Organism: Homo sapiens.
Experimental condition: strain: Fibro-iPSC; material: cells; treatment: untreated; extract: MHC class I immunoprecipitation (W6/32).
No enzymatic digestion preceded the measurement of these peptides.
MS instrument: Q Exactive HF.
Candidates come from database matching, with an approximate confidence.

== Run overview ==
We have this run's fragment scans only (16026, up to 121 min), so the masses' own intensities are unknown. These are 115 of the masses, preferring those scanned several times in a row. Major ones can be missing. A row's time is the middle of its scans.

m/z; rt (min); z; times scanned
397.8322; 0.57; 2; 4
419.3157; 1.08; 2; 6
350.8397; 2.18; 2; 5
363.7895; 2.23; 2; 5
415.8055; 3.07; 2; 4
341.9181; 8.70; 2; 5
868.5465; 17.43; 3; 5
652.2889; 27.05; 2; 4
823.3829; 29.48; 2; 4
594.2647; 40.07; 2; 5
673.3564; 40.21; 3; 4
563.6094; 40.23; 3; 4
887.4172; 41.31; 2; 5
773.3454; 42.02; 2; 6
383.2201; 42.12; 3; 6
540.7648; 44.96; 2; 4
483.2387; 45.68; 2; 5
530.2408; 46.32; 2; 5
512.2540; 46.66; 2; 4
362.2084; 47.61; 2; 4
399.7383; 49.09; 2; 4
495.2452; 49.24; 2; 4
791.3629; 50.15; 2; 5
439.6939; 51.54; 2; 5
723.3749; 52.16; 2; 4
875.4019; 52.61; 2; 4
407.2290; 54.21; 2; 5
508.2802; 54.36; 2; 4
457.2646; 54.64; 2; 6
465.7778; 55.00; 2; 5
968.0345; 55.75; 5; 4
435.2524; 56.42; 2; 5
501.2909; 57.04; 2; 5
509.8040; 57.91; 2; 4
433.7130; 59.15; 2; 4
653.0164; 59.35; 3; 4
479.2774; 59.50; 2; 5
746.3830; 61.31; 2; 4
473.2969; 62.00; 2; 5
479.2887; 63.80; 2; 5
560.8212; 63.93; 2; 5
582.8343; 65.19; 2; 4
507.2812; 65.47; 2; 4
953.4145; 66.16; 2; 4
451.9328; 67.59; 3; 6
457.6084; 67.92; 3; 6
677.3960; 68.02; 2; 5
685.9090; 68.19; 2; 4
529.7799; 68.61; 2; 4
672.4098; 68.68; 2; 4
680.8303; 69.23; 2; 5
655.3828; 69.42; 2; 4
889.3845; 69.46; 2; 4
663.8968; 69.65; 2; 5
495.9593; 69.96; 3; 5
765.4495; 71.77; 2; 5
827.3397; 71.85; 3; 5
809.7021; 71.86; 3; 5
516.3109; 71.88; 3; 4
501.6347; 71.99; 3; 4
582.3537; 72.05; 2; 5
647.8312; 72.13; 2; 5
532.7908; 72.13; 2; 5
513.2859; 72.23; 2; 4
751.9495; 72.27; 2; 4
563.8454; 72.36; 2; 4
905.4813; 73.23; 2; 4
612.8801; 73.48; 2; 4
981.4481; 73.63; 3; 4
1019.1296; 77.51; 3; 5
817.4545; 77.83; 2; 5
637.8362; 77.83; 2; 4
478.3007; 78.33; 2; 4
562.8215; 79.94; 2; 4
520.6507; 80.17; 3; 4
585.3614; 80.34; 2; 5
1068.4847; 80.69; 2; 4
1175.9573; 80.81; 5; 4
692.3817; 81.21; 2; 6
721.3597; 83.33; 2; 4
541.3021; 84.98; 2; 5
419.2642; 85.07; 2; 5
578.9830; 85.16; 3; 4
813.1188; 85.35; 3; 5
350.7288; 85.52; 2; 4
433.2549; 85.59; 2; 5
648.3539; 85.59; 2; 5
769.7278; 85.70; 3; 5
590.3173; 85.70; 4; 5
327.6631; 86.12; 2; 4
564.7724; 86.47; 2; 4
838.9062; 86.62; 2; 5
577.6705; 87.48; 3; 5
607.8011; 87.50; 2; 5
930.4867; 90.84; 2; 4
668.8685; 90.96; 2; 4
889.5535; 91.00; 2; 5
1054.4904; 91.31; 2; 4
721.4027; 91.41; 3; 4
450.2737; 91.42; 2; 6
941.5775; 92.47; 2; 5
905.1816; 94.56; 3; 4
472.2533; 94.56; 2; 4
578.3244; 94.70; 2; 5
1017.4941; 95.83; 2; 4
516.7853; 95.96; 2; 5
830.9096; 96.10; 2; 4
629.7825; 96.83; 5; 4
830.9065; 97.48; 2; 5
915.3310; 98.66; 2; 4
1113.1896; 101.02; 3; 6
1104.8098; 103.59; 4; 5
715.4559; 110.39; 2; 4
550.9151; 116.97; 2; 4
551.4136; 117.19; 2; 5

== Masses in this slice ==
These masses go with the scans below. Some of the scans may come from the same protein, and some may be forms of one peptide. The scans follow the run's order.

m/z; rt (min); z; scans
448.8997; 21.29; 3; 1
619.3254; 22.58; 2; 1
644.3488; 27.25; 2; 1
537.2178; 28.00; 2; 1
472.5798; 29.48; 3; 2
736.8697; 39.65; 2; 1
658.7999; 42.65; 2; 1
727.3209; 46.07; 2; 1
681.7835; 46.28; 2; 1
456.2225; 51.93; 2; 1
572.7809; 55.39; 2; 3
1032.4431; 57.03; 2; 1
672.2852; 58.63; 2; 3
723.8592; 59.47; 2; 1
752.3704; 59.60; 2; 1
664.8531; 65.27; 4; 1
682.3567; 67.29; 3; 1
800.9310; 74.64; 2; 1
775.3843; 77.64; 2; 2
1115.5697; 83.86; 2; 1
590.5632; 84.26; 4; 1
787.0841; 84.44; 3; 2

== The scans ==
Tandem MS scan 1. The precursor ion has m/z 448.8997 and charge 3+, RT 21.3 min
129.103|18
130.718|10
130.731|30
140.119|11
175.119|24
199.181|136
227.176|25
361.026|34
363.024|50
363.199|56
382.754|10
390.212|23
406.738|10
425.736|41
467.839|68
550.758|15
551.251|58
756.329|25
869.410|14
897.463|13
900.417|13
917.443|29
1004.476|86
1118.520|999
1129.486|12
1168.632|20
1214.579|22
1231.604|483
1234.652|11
Labelled peaks:
m/z 175.12: y1
m/z 363.20: y3
m/z 917.44: y8
m/z 1004.48: y9
m/z 1118.52: y10
m/z 1231.60: y11
m/z 227.18: b2
m/z 900.42: y8-17
m/z 550.76: y10-18^2
m/z 551.25: y10-17^2
m/z 1214.58: y11-17
m/z 199.18: a2
Top hit: IINSGPREDSTR, 0.99
From: Small ribosomal subunit protein uS7 (RPS5, P46782)

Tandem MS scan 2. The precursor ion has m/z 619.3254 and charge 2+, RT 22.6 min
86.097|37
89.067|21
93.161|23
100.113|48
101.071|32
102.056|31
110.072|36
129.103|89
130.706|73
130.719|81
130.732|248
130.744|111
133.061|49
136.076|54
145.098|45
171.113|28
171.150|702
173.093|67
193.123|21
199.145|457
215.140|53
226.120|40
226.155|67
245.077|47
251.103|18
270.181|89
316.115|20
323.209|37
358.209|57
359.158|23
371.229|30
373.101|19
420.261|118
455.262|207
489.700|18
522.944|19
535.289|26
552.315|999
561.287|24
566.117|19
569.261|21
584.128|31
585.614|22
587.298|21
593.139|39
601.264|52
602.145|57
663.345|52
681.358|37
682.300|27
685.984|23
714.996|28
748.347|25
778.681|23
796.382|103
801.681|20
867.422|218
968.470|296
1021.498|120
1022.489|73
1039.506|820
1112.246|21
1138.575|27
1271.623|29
Labelled peaks:
m/z 133.06: y1
m/z 358.21: y3
m/z 455.26: y4
m/z 552.32: y5
m/z 681.36: y6
m/z 796.38: y7
m/z 867.42: y8
m/z 968.47: y9
m/z 1039.51: y10
m/z 1138.58: y11
m/z 199.15: b2
m/z 270.18: b3
m/z 371.23: b4
m/z 535.29: y5-17
m/z 663.35: y6-18
m/z 1021.50: y10-18
m/z 1022.49: y10-17
m/z 171.15: a2
m/z 145.10: int. AT-28
m/z 171.11: int. VA
m/z 173.09: int. AT
m/z 226.16: int. PK
m/z 245.08: int. DE
m/z 316.12: int. ADE
m/z 323.21: int. PPK
m/z 359.16: int. ATAD
m/z 420.26: int. PPPK
m/z 102.06: immonium E
Top hit: VVATADEPPPKN, 0.99
From: E3 ubiquitin-protein ligase TRIM71 (TRIM71, Q2Q1W2)

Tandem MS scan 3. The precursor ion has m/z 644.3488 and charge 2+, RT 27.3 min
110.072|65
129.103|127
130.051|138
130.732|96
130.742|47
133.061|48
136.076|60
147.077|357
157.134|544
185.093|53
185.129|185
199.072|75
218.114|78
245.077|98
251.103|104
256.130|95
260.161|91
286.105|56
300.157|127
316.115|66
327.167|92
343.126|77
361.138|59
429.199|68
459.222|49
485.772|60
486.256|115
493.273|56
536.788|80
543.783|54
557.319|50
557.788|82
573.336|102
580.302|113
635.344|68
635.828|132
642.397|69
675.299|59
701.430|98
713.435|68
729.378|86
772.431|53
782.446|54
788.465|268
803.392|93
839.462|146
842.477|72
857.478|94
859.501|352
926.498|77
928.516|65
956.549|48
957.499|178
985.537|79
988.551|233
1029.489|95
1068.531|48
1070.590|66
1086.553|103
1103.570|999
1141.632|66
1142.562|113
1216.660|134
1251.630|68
Labelled peaks:
m/z 147.08: y1
m/z 218.11: y2
m/z 573.34: y5
m/z 701.43: y6
m/z 788.47: y7
m/z 859.50: y8
m/z 988.55: y9
m/z 1103.57: y10
m/z 1216.66: y11
m/z 185.13: b2
m/z 300.16: b3
m/z 429.20: b4
m/z 956.55: b9
m/z 1070.59: b10
m/z 1141.63: b11
m/z 130.05: y1-17
m/z 842.48: y8-17
m/z 485.77: y9-18^2
m/z 486.26: y9-17^2
m/z 1086.55: y10-17
m/z 543.78: y10-17^2
m/z 157.13: a2
m/z 635.34: precursor-18^2
m/z 245.08: int. DE
m/z 316.12: int. DEA
Top hit: AIDEASKKLNAQ, 0.99
From: Apolipoprotein A-I (APOA1, P15497, Bos taurus), a common contaminant

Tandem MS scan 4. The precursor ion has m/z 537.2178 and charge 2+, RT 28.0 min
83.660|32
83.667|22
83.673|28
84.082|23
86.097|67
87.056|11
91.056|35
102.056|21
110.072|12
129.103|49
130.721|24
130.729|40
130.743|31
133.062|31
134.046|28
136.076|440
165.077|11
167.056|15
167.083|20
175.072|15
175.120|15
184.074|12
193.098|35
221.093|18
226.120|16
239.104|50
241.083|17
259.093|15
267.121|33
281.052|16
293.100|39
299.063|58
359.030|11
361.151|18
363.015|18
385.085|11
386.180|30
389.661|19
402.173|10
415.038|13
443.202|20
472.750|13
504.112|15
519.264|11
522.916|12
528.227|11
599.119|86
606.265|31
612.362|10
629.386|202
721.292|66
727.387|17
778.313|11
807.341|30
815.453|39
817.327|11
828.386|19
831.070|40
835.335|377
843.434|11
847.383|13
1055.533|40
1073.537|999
Labelled peaks:
m/z 239.10: y2
m/z 386.18: b4
m/z 443.20: b5
m/z 606.27: b6
m/z 721.29: b7
m/z 361.15: b7^2
m/z 778.31: b8
m/z 389.66: b8^2
m/z 835.34: b9
m/z 221.09: y2-18
m/z 817.33: b9-18
m/z 807.34: a9
m/z 136.08: immonium Y
Top hit: RGGDGYDGGYG, 0.99
From: Heterogeneous nuclear ribonucleoprotein H3 (HNRNPH3, P31942)

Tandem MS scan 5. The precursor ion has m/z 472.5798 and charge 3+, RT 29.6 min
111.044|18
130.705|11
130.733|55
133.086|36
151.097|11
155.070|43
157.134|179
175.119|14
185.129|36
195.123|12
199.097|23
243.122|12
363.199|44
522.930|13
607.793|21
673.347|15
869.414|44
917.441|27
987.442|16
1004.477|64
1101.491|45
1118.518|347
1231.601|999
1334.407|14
Compared with scan 1, this peptide measures about 71.04 Da heavier. Shared peaks include that scan's y1, y3, y8, y9, y10 and y11.
Labelled peaks:
m/z 175.12: y1
m/z 363.20: y3
m/z 917.44: y8
m/z 1004.48: y9
m/z 1118.52: y10
m/z 1231.60: y11
m/z 185.13: b2
m/z 987.44: y9-17
m/z 1101.49: y10-17
m/z 607.79: y11-17^2
m/z 157.13: a2
Top hit: AIINSGPREDSTR, 0.99
From: Small ribosomal subunit protein uS7 (RPS5, P46782)

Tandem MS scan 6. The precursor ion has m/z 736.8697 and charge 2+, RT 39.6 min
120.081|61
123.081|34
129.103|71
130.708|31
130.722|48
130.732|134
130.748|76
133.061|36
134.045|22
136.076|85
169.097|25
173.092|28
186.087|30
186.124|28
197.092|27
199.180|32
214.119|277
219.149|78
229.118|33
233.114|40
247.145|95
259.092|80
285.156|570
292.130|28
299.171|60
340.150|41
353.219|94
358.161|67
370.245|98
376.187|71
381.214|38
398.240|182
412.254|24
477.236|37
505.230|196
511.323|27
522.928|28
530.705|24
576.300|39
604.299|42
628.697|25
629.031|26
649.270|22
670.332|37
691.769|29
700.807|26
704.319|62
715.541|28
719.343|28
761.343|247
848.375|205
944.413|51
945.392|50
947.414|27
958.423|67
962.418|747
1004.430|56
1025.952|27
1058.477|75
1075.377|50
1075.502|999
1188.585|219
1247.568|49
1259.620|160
Labelled peaks:
m/z 704.32: y6
m/z 761.34: y7
m/z 848.38: y8
m/z 962.42: y9
m/z 1075.50: y10
m/z 1188.59: y11
m/z 1259.62: y12
m/z 214.12: b2
m/z 285.16: b3
m/z 398.24: b4
m/z 511.32: b5
m/z 944.41: y9-18
m/z 945.39: y9-17
m/z 1058.48: y10-17
m/z 197.09: b2-17
m/z 381.21: b4-17
m/z 186.12: a2
m/z 370.25: a4
m/z 186.09: int. NA
m/z 299.17: int. NAI
m/z 412.25: int. NAII
Top hit: VNAIINSGPREDST, 0.99
From: Small ribosomal subunit protein uS7 (RPS5, P46782)

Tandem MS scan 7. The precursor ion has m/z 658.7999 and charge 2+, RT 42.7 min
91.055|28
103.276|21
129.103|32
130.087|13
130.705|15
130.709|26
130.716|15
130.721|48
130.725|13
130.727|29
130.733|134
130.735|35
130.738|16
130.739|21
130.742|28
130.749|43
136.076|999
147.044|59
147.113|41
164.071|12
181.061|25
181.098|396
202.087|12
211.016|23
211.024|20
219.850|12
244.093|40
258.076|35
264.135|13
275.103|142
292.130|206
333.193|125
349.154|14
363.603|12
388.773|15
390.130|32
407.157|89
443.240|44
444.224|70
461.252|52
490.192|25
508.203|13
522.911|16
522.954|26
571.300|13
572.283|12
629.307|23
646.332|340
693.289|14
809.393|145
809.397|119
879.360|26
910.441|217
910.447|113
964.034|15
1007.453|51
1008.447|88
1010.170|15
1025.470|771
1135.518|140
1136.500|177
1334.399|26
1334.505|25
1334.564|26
Labelled peaks:
m/z 147.11: y1
m/z 333.19: y2
m/z 461.25: y3
m/z 646.33: y5
m/z 809.39: y6
m/z 910.44: y7
m/z 1025.47: y8
m/z 292.13: b2
m/z 407.16: b3
m/z 508.20: b4
m/z 129.10: y1-18
m/z 130.09: y1-17
m/z 443.24: y3-18
m/z 444.22: y3-17
m/z 571.30: y4-18
m/z 572.28: y4-17
m/z 629.31: y5-17
m/z 1007.45: y8-18
m/z 1008.45: y8-17
m/z 1135.52: y9-18
m/z 1136.50: y9-17
m/z 275.10: b2-17
m/z 390.13: b3-17
m/z 490.19: b4-18
m/z 264.14: a2
m/z 244.09: int. QD
m/z 349.15: int. YGQ
m/z 136.08: immonium Y
Top hit: YQDTYGQQWK, 0.99
From: Heterogeneous nuclear ribonucleoprotein R (HNRNPR, O43390)

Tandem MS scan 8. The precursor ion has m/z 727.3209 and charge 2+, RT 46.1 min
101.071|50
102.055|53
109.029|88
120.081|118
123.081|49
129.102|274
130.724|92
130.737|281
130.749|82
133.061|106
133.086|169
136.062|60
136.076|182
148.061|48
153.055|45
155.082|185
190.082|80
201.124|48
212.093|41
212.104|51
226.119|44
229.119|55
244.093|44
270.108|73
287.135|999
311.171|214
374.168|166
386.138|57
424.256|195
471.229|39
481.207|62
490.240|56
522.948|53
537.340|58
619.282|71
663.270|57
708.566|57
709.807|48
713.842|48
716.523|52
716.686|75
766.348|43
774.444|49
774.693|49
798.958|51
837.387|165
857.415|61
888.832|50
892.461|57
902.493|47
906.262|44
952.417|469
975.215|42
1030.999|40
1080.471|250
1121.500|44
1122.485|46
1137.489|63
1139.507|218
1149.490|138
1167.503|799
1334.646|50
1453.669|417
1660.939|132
Labelled peaks:
m/z 133.06: y1
m/z 190.08: y2
m/z 287.14: y3
m/z 374.17: y4
m/z 490.24: b4
m/z 619.28: b5
m/z 766.35: b6
m/z 837.39: b7
m/z 952.42: b8
m/z 1080.47: b9
m/z 1167.50: b10
m/z 270.11: y3-17
m/z 1149.49: b10-18
m/z 1139.51: a10
m/z 155.08: int. PG
m/z 244.09: int. DQ
m/z 101.07: immonium Q
m/z 102.06: immonium E
m/z 120.08: immonium F
Top hit: FRADEFADQSPGN, 0.99
From: Protein aurora borealis (BORA, Q6PGQ7)

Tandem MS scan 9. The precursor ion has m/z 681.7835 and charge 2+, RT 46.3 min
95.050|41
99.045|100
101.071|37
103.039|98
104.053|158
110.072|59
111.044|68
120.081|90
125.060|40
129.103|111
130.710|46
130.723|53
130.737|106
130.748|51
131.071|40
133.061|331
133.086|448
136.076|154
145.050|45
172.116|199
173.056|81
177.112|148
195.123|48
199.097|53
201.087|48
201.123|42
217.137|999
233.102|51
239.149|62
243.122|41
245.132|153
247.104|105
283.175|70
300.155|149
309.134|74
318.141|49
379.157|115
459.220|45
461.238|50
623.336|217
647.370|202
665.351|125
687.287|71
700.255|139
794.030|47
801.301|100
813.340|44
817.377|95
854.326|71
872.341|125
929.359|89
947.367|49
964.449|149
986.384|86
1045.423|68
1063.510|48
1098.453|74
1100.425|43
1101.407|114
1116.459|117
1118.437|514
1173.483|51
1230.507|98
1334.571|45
Labelled peaks:
m/z 133.06: y1
m/z 247.10: y3
m/z 318.14: y4
m/z 687.29: y7
m/z 947.37: y9
m/z 1118.44: y11
m/z 245.13: b2
m/z 813.34: b7
m/z 1045.42: b9
m/z 1116.46: b10
m/z 1173.48: b11
m/z 1230.51: b12
m/z 173.06: y2-17
m/z 929.36: y9-18
m/z 1100.43: y11-18
m/z 1101.41: y11-17
m/z 1098.45: b10-18
m/z 217.14: a2
m/z 104.05: immonium M
m/z 110.07: immonium H
Top hit: MIGNMEHMTAGGN, 0.99
From: Myeloid leukemia factor 2 (MLF2, Q15773)

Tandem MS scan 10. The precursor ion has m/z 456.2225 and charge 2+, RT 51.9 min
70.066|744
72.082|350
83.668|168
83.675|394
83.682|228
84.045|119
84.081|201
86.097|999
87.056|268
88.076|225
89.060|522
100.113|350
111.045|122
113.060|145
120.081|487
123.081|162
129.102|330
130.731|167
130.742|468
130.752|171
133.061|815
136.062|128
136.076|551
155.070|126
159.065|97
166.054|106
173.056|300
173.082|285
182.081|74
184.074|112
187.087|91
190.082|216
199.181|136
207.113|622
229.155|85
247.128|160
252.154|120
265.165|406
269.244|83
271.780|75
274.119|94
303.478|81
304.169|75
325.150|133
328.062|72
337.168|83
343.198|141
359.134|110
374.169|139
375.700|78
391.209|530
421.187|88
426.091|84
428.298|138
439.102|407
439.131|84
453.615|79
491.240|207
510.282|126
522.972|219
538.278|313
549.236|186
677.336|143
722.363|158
Labelled peaks:
m/z 133.06: y1
m/z 190.08: y2
m/z 374.17: y4
m/z 677.34: y6
m/z 391.21: b3
m/z 538.28: b4
m/z 722.36: b6
m/z 173.06: y2-17
m/z 207.11: a2
m/z 510.28: a4
m/z 70.07: immonium P
m/z 87.06: immonium N
m/z 120.08: immonium F
Top hit: SFRFPSGN, 0.98
From: Transitional endoplasmic reticulum ATPase (VCP, P55072)

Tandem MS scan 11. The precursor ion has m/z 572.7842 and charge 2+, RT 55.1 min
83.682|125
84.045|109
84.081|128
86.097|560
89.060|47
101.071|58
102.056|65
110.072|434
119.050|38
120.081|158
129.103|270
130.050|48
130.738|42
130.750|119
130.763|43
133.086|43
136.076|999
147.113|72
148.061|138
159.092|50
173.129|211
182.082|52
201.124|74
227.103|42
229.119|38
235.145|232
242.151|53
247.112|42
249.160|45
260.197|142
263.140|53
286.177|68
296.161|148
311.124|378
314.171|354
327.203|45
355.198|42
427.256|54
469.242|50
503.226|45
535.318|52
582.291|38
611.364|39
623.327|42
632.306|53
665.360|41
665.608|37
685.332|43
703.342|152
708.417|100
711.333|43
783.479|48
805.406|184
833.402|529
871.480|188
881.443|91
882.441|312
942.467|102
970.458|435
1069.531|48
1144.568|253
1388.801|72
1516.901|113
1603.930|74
Labelled peaks:
m/z 182.08: y1
m/z 703.34: b6
m/z 685.33: b6-18
m/z 1144.57: precursor
m/z 86.10: immonium L/I
m/z 120.08: immonium F
m/z 136.08: immonium Y
Top hit: GPMRNFFLY, 0.35
From: Adhesion G-protein coupled receptor G4 (ADGRG4, Q8IZF6), if the peptide is right

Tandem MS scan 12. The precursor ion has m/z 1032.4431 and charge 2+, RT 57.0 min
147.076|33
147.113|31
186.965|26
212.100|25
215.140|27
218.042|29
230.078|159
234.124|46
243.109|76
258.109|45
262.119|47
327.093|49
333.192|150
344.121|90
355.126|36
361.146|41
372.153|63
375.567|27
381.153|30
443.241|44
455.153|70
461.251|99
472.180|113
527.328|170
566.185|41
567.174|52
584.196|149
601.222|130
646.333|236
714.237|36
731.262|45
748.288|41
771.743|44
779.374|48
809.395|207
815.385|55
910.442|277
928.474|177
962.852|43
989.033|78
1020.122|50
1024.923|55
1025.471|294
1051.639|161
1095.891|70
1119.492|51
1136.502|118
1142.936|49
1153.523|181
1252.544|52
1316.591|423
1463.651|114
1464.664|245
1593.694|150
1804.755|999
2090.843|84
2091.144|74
Against scan 7, the neutral mass is about 747.29 Da heavier. Shared peaks include scan 7's y1, y2, y3, y5, y6, y7 and y8.
Labelled peaks:
m/z 147.11: y1
m/z 333.19: y2
m/z 461.25: y3
m/z 646.33: y5
m/z 809.40: y6
m/z 910.44: y7
m/z 1025.47: y8
m/z 1153.52: y9
m/z 1316.59: y10
m/z 1463.65: y11
m/z 230.08: b2
m/z 344.12: b3
m/z 472.18: b4
m/z 601.22: b5
m/z 748.29: b6
m/z 443.24: y3-18
m/z 1136.50: y9-17
m/z 327.09: b3-17
m/z 455.15: b4-17
m/z 584.20: b5-17
m/z 731.26: b6-17
m/z 243.11: int. NQ
m/z 258.11: int. QE
m/z 372.15: int. NQE
Top hit: NDNQEFYQDTYGQQWK, 0.99
From: Heterogeneous nuclear ribonucleoprotein R (HNRNPR, O43390)

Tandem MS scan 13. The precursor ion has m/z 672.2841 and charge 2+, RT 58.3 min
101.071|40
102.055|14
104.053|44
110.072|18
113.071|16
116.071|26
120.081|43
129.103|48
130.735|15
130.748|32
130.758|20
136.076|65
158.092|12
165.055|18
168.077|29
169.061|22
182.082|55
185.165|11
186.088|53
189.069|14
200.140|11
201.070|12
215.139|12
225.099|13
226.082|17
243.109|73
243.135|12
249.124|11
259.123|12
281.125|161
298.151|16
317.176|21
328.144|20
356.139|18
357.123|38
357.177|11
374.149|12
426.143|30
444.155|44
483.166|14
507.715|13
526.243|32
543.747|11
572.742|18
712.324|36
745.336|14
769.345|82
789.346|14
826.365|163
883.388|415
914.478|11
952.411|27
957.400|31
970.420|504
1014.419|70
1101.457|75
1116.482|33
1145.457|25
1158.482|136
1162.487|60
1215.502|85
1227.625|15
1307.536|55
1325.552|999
Labelled peaks:
m/z 182.08: y1
m/z 526.24: y4
m/z 712.32: y5
m/z 769.35: y6
m/z 826.37: y7
m/z 883.39: y8
m/z 970.42: y9
m/z 1101.46: y10
m/z 1158.48: y11
m/z 1215.50: y12
m/z 186.09: b2
m/z 243.11: b3
m/z 374.15: b4
m/z 1162.49: b12
m/z 952.41: y9-18
m/z 168.08: b2-18
m/z 169.06: b2-17
m/z 225.10: b3-18
m/z 226.08: b3-17
m/z 356.14: b4-18
m/z 357.12: b4-17
m/z 444.16: b5-17
m/z 957.40: b10-17
m/z 1014.42: b11-17
m/z 507.72: b11-17^2
m/z 1145.46: b12-17
m/z 572.74: b12-18^2
m/z 101.07: a1
m/z 158.09: a2
m/z 189.07: int. GM
m/z 104.05: immonium M
m/z 136.08: immonium Y
Top hit: QGGMSGGGWRGMY, 0.99
From: Heterogeneous nuclear ribonucleoprotein H3 (HNRNPH3, P31942)

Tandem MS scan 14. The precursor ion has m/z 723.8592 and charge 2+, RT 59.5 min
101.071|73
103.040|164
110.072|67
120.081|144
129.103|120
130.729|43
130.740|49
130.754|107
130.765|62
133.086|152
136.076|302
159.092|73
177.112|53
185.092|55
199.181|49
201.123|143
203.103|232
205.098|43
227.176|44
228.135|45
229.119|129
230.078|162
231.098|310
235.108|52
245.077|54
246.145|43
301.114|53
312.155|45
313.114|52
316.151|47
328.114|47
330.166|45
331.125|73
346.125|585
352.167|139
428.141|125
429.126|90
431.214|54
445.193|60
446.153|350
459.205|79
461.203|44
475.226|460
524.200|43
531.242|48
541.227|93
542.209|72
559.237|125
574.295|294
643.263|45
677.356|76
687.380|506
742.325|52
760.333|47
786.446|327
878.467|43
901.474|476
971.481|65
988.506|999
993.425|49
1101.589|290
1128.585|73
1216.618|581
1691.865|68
Labelled peaks:
m/z 475.23: y4
m/z 574.30: y5
m/z 687.38: y6
m/z 786.45: y7
m/z 901.47: y8
m/z 988.51: y9
m/z 1101.59: y10
m/z 1216.62: y11
m/z 231.10: b2
m/z 346.13: b3
m/z 459.21: b4
m/z 760.33: b7
m/z 1128.59: b10
m/z 301.11: y3-18
m/z 971.48: y9-17
m/z 328.11: b3-18
m/z 643.26: b6-18
m/z 742.33: b7-18
m/z 203.10: a2
m/z 431.21: a4
m/z 201.12: int. LS
m/z 229.12: int. DL
m/z 245.08: int. ED
m/z 316.15: int. DLS
m/z 445.19: int. EDLS
m/z 101.07: immonium Q
Top hit: TEDLSDVLVRQGD, 0.99
From: Condensin complex subunit 2 (NCAPH, Q15003)

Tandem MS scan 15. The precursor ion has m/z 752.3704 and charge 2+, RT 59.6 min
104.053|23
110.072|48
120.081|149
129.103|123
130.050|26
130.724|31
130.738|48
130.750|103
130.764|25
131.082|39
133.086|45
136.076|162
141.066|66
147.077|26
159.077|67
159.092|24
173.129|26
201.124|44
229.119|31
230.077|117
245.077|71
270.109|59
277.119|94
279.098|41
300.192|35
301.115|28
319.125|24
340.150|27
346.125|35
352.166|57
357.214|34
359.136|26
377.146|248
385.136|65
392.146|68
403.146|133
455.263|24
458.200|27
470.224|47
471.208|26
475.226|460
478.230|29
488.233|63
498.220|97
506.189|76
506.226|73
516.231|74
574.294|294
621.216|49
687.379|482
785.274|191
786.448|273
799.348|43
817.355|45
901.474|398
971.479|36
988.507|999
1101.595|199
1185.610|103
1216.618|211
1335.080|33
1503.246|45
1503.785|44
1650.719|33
Relative to scan 14, this peptide measures about 57.02 Da heavier. The peaks in common include that scan's y4, y5, y6, y7, y8, y9, y10 and y11. Shifted by that mass: that scan's b3 to 403.15 (b4 here), b4 to 516.23 (b5 here), b7 to 817.36 (b8 here), b10 to 1185.61 (b11 here).
Labelled peaks:
m/z 319.13: y3
m/z 475.23: y4
m/z 574.29: y5
m/z 687.38: y6
m/z 786.45: y7
m/z 901.47: y8
m/z 988.51: y9
m/z 1101.60: y10
m/z 1216.62: y11
m/z 159.08: b2
m/z 403.15: b4
m/z 516.23: b5
m/z 817.36: b8
m/z 1185.61: b11
m/z 301.12: y3-18
m/z 458.20: y4-17
m/z 971.48: y9-17
m/z 141.07: b2-18
m/z 270.11: b3-18
m/z 385.14: b4-18
m/z 498.22: b5-18
m/z 799.35: b8-18
m/z 131.08: a2
m/z 488.23: a5
m/z 173.13: int. LS-28
m/z 201.12: int. LS
m/z 229.12: int. DL
m/z 245.08: int. ED
m/z 346.13: int. TED
Top hit: GTEDLSDVLVRQGD, 0.99
From: Condensin complex subunit 2 (NCAPH, Q15003)

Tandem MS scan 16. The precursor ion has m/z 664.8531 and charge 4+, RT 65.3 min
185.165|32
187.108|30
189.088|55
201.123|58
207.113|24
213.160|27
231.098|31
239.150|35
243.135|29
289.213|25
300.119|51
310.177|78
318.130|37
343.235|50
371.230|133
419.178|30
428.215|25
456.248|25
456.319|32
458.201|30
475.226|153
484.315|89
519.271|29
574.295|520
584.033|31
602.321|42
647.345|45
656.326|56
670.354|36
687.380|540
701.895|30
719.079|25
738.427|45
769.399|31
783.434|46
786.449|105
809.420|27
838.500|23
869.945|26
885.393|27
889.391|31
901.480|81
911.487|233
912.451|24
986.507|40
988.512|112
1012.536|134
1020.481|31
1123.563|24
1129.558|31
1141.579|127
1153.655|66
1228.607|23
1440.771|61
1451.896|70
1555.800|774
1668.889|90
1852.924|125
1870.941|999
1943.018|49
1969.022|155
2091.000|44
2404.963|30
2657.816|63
Against scan 15, this peptide measures about 1152.66 Da heavier. Recurring here: scan 15's y4, y5, y6, y7, y8 and y9. Shifted by that mass: that scan's b4 to 1555.80 (b14 here), b5 to 1668.89 (b15 here).
Labelled peaks:
m/z 475.23: y4
m/z 574.30: y5
m/z 687.38: y6
m/z 786.45: y7
m/z 901.48: y8
m/z 988.51: y9
m/z 428.22: b4
m/z 670.35: b6
m/z 783.43: b7
m/z 1153.66: b10
m/z 1440.77: b13
m/z 1555.80: b14
m/z 519.27: b14^3
m/z 1668.89: b15
m/z 1870.94: b17
m/z 458.20: y4-17
m/z 1969.02: y18-18
m/z 769.40: b14-18^2
m/z 869.95: b16-17^2
m/z 1852.92: b17-18
m/z 185.17: int. VL-28
m/z 201.12: int. LS
m/z 213.16: int. VL
m/z 231.10: int. TE
m/z 243.14: int. LE
m/z 371.23: int. KLE
m/z 484.32: int. LKLE
Top hit: LANEKNLKLEGTEDLSDVLVRQGD, 0.99
From: Condensin complex subunit 2 (NCAPH, Q15003)

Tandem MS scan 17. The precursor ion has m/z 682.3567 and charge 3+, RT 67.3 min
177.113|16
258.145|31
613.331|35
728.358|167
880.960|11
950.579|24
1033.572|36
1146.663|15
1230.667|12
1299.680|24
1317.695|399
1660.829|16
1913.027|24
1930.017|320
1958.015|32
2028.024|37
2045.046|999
Labelled peaks:
m/z 1317.70: y11
m/z 1660.83: y14
m/z 1930.02: y16
m/z 728.36: b6
m/z 1913.03: b16
m/z 1299.68: y11-18
m/z 2045.05: precursor
Top hit: DLRQQSVKLHNLVEDHN, 0.25
From: Probable cation-transporting ATPase 13A5 (ATP13A5, Q4VNC0), if the peptide is right

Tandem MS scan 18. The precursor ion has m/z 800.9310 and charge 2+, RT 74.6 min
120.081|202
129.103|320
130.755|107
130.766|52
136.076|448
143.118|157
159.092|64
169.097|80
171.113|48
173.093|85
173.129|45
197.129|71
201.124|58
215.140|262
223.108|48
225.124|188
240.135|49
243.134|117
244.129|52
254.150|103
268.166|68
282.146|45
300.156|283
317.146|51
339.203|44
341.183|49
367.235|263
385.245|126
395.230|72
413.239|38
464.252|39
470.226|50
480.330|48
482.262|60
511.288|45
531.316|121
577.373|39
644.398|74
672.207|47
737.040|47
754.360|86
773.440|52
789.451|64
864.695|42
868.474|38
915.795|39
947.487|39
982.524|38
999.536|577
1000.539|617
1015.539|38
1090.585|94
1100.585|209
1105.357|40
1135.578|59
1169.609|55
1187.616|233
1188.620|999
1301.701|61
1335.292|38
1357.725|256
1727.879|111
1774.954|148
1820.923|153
Labelled peaks:
m/z 223.11: y2
m/z 577.37: y5
m/z 789.45: y7
m/z 1090.59: y10
m/z 1357.73: y13
m/z 173.09: b2
m/z 244.13: b3
m/z 341.18: b4
m/z 511.29: b6
m/z 120.08: immonium F
Top hit: TAAPAVAETPDIKLFG, 0.90
From: Small ribosomal subunit protein uS7 (RPS5, P46782)

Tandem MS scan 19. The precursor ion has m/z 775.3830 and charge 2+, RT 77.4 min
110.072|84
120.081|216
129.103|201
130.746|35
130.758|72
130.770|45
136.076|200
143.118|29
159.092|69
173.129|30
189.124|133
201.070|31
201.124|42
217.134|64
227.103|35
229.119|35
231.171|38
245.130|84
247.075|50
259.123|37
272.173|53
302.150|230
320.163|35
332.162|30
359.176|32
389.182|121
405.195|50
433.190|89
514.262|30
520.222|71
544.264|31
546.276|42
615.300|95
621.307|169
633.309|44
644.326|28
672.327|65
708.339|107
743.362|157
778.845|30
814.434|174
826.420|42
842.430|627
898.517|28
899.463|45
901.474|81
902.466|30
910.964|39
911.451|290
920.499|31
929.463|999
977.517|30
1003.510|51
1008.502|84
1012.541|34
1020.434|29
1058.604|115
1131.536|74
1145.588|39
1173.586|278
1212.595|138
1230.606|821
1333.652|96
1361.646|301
Labelled peaks:
m/z 189.12: y2
m/z 320.16: y3
m/z 621.31: y6
m/z 708.34: y7
m/z 544.26: b4
m/z 615.30: b5
m/z 672.33: b6
m/z 743.36: b7
m/z 842.43: b8
m/z 929.46: b9
m/z 1173.59: b11
m/z 1230.61: b12
m/z 1361.65: b13
m/z 359.18: y4-18
m/z 911.45: b9-18
m/z 1008.50: b10-18
m/z 1212.60: b12-18
m/z 644.33: a6
m/z 814.43: a8
m/z 1145.59: a11
m/z 1333.65: a13
m/z 217.13: int. PF-28
m/z 245.13: int. PF
m/z 302.15: int. PFG
m/z 332.16: int. SPF
m/z 389.18: int. SPFG
m/z 433.19: int. PFGM
m/z 546.28: int. PFGML
m/z 120.08: immonium F
Top hit: RMQQAGAVSPFGMLG, 0.99
From: Myeloid leukemia factor 2 (MLF2, Q15773)

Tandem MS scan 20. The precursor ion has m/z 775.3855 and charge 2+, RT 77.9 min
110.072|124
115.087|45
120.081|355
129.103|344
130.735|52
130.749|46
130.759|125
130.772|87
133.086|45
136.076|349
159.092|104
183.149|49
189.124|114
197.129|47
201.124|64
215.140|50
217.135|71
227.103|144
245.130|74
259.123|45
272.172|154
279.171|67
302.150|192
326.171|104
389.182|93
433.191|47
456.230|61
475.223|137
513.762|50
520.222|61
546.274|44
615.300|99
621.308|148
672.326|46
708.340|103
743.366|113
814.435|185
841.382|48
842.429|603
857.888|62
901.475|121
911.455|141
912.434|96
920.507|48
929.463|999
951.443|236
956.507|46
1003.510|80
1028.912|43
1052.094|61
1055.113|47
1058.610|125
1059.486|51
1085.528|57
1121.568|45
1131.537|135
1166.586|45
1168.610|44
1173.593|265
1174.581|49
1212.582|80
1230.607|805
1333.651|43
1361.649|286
The same precursor as scan 19. Recurring here: scan 19's b8, b9, b11, b12, b13, y2, y6 and y7.
Labelled peaks:
m/z 189.12: y2
m/z 621.31: y6
m/z 708.34: y7
m/z 615.30: b5
m/z 672.33: b6
m/z 743.37: b7
m/z 842.43: b8
m/z 929.46: b9
m/z 513.76: b10^2
m/z 1173.59: b11
m/z 1230.61: b12
m/z 1361.65: b13
m/z 911.46: b9-18
m/z 912.43: b9-17
m/z 456.23: b9-18^2
m/z 814.44: a8
m/z 901.48: a9
m/z 1333.65: a13
m/z 217.14: int. PF-28
m/z 245.13: int. PF
m/z 302.15: int. PFG
m/z 389.18: int. SPFG
m/z 433.19: int. PFGM
m/z 546.27: int. PFGML
m/z 120.08: immonium F
Top hit: RMQQAGAVSPFGMLG, 0.99
From: Myeloid leukemia factor 2 (MLF2, Q15773)

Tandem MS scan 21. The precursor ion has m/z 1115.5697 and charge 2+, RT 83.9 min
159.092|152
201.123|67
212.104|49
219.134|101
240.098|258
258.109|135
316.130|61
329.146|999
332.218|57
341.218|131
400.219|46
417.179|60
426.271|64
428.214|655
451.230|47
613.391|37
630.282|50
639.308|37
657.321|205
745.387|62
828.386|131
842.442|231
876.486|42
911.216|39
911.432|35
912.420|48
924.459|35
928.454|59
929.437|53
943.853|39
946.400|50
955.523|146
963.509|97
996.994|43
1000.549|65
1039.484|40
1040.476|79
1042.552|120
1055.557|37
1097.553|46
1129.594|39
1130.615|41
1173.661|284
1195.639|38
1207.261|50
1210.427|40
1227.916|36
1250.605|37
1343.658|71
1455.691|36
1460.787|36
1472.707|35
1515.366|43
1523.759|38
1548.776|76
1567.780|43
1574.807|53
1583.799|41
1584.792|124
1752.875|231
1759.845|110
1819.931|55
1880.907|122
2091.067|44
Labelled peaks:
m/z 219.13: y2
m/z 332.22: y3
m/z 876.49: y7
m/z 963.51: y8
m/z 1173.66: y10
m/z 258.11: b2
m/z 329.15: b3
m/z 428.21: b4
m/z 657.32: b6
m/z 828.39: b8
m/z 929.44: b9
m/z 1583.80: b15
m/z 201.12: y2-18
m/z 240.10: b2-18
m/z 639.31: b6-18
m/z 1039.48: b10-18
m/z 1250.61: b12-17
m/z 1880.91: b17-18
m/z 400.22: a4
m/z 316.13: int. WE
m/z 417.18: int. TWE
m/z 426.27: int. PLSK
m/z 159.09: immonium W
Top hit: [Acetyl]-SQAVQTNGTQPLSKTWELSL, 0.99
From: E3 ubiquitin-protein ligase RING2 (RNF2, Q99496)

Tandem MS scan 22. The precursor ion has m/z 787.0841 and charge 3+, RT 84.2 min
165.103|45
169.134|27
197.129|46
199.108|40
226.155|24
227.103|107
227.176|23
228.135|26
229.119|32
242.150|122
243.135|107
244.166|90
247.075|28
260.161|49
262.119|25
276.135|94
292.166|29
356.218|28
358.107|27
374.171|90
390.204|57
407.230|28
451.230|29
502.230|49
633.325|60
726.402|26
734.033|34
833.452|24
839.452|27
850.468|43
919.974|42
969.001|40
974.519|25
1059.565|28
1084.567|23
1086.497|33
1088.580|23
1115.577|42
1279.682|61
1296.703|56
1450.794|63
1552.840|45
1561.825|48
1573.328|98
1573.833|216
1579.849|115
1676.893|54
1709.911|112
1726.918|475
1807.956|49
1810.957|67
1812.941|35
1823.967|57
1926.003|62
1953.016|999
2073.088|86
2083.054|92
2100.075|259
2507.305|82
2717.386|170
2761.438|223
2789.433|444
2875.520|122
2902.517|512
Labelled peaks:
m/z 260.16: y2
m/z 407.23: y3
m/z 633.33: y5
m/z 1450.79: b13
m/z 1579.85: b14
m/z 1726.92: b15
m/z 1823.97: b16
m/z 1953.02: b17
m/z 2100.08: b18
m/z 242.15: y2-18
m/z 243.14: y2-17
m/z 390.20: y3-17
m/z 1561.83: b14-18
m/z 2083.05: b18-17
m/z 292.17: a3
m/z 199.11: int. PE-28
m/z 227.10: int. PE
m/z 262.12: int. NF
m/z 276.14: int. FQ
m/z 374.17: int. EFP
m/z 502.23: int. PEFQ
Top hit: GVYKKLTGKDVNFEFPEFQL, 0.90
From: Small ribosomal subunit protein eS7 (RPS7, P62081)

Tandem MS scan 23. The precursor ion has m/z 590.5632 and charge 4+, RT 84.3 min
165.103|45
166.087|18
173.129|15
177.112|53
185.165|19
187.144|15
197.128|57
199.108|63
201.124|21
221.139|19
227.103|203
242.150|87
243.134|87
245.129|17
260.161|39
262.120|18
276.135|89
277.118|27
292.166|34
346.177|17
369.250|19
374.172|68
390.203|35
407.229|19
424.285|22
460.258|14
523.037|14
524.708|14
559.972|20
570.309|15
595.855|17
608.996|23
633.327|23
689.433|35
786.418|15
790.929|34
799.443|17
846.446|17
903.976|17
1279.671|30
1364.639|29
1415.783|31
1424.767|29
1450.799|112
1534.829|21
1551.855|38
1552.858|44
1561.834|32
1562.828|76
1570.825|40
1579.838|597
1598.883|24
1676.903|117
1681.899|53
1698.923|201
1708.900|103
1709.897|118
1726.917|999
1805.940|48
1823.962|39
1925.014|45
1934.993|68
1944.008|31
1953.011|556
Same neutral mass as scan 22, at another charge and at about the same time. The peaks in common include scan 22's b13, b14, b15, b16, b17, y2, y3 and y5.
Labelled peaks:
m/z 260.16: y2
m/z 407.23: y3
m/z 633.33: y5
m/z 689.43: b6
m/z 1450.80: b13
m/z 1579.84: b14
m/z 1726.92: b15
m/z 1823.96: b16
m/z 1953.01: b17
m/z 242.15: y2-18
m/z 243.13: y2-17
m/z 390.20: y3-17
m/z 1561.83: b14-18
m/z 1562.83: b14-17
m/z 1708.90: b15-18
m/z 1709.90: b15-17
m/z 1805.94: b16-18
m/z 903.98: b16-17^2
m/z 1934.99: b17-18
m/z 292.17: a3
m/z 1551.86: a14
m/z 1698.92: a15
m/z 1925.01: a17
m/z 199.11: int. PE-28
m/z 227.10: int. PE
m/z 245.13: int. FP
m/z 262.12: int. NF
m/z 276.14: int. FQ
m/z 277.12: int. FE
m/z 374.17: int. EFP
m/z 1552.86: a14 isotope
Top hit: GVYKKLTGKDVNFEFPEFQL, 0.90
From: Small ribosomal subunit protein eS7 (RPS7, P62081)

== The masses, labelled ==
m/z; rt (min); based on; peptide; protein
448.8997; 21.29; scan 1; IINSGPREDSTR; RPS5
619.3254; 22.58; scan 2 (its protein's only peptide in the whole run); VVATADEPPPKN; TRIM71 (rests on one peptide)
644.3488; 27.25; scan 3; AIDEASKKLNAQ; APOA1 of Bos taurus, a contaminant
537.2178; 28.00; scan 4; RGGDGYDGGYG; HNRNPH3
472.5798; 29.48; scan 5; AIINSGPREDSTR; RPS5
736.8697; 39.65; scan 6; VNAIINSGPREDST; RPS5
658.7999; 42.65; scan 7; YQDTYGQQWK; HNRNPR
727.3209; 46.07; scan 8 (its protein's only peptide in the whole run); FRADEFADQSPGN; BORA (rests on one peptide)
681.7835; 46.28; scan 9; MIGNMEHMTAGGN; MLF2
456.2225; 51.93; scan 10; SFRFPSGN; VCP
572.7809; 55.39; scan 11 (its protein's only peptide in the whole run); GPMRNFFLY (only a guess); ADGRG4, if the peptide is right (rests on one peptide)
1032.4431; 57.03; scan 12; NDNQEFYQDTYGQQWK; HNRNPR
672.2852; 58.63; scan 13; QGGMSGGGWRGMY; HNRNPH3
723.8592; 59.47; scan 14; TEDLSDVLVRQGD; NCAPH
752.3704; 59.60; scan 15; GTEDLSDVLVRQGD; NCAPH
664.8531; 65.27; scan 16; LANEKNLKLEGTEDLSDVLVRQGD; NCAPH
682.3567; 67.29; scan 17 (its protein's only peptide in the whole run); DLRQQSVKLHNLVEDHN (only a guess); ATP13A5, if the peptide is right (rests on one peptide)
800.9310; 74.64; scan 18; TAAPAVAETPDIKLFG; RPS5
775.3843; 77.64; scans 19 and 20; RMQQAGAVSPFGMLG; MLF2
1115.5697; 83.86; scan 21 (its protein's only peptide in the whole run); [Acetyl]-SQAVQTNGTQPLSKTWELSL; RNF2 (rests on one peptide)
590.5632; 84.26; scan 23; GVYKKLTGKDVNFEFPEFQL; RPS7
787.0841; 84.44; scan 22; GVYKKLTGKDVNFEFPEFQL; RPS7

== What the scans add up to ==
- Scans 1, 5, 6 and 18: 4 peptides of Small ribosomal subunit protein uS7 (RPS5, P46782). These scans cover residues 6-21 and 113-127 of its 204 residues.
- Scans 4 and 13: 2 peptides of Heterogeneous nuclear ribonucleoprotein H3 (HNRNPH3, P31942). These scans cover residues 138-148 and 334-346 of its 346 residues.
- Scans 7 and 12: 2 peptides of Heterogeneous nuclear ribonucleoprotein R (HNRNPR, O43390). These scans cover residues 618-633 of its 633 residues.
- Scans 9, 19 and 20: 2 peptides of Myeloid leukemia factor 2 (MLF2, Q15773). These scans cover residues 57-71 and 86-98 of its 248 residues.
- Scans 14, 15 and 16: 3 peptides of Condensin complex subunit 2 (NCAPH, Q15003). These scans cover residues 718-741 of its 741 residues.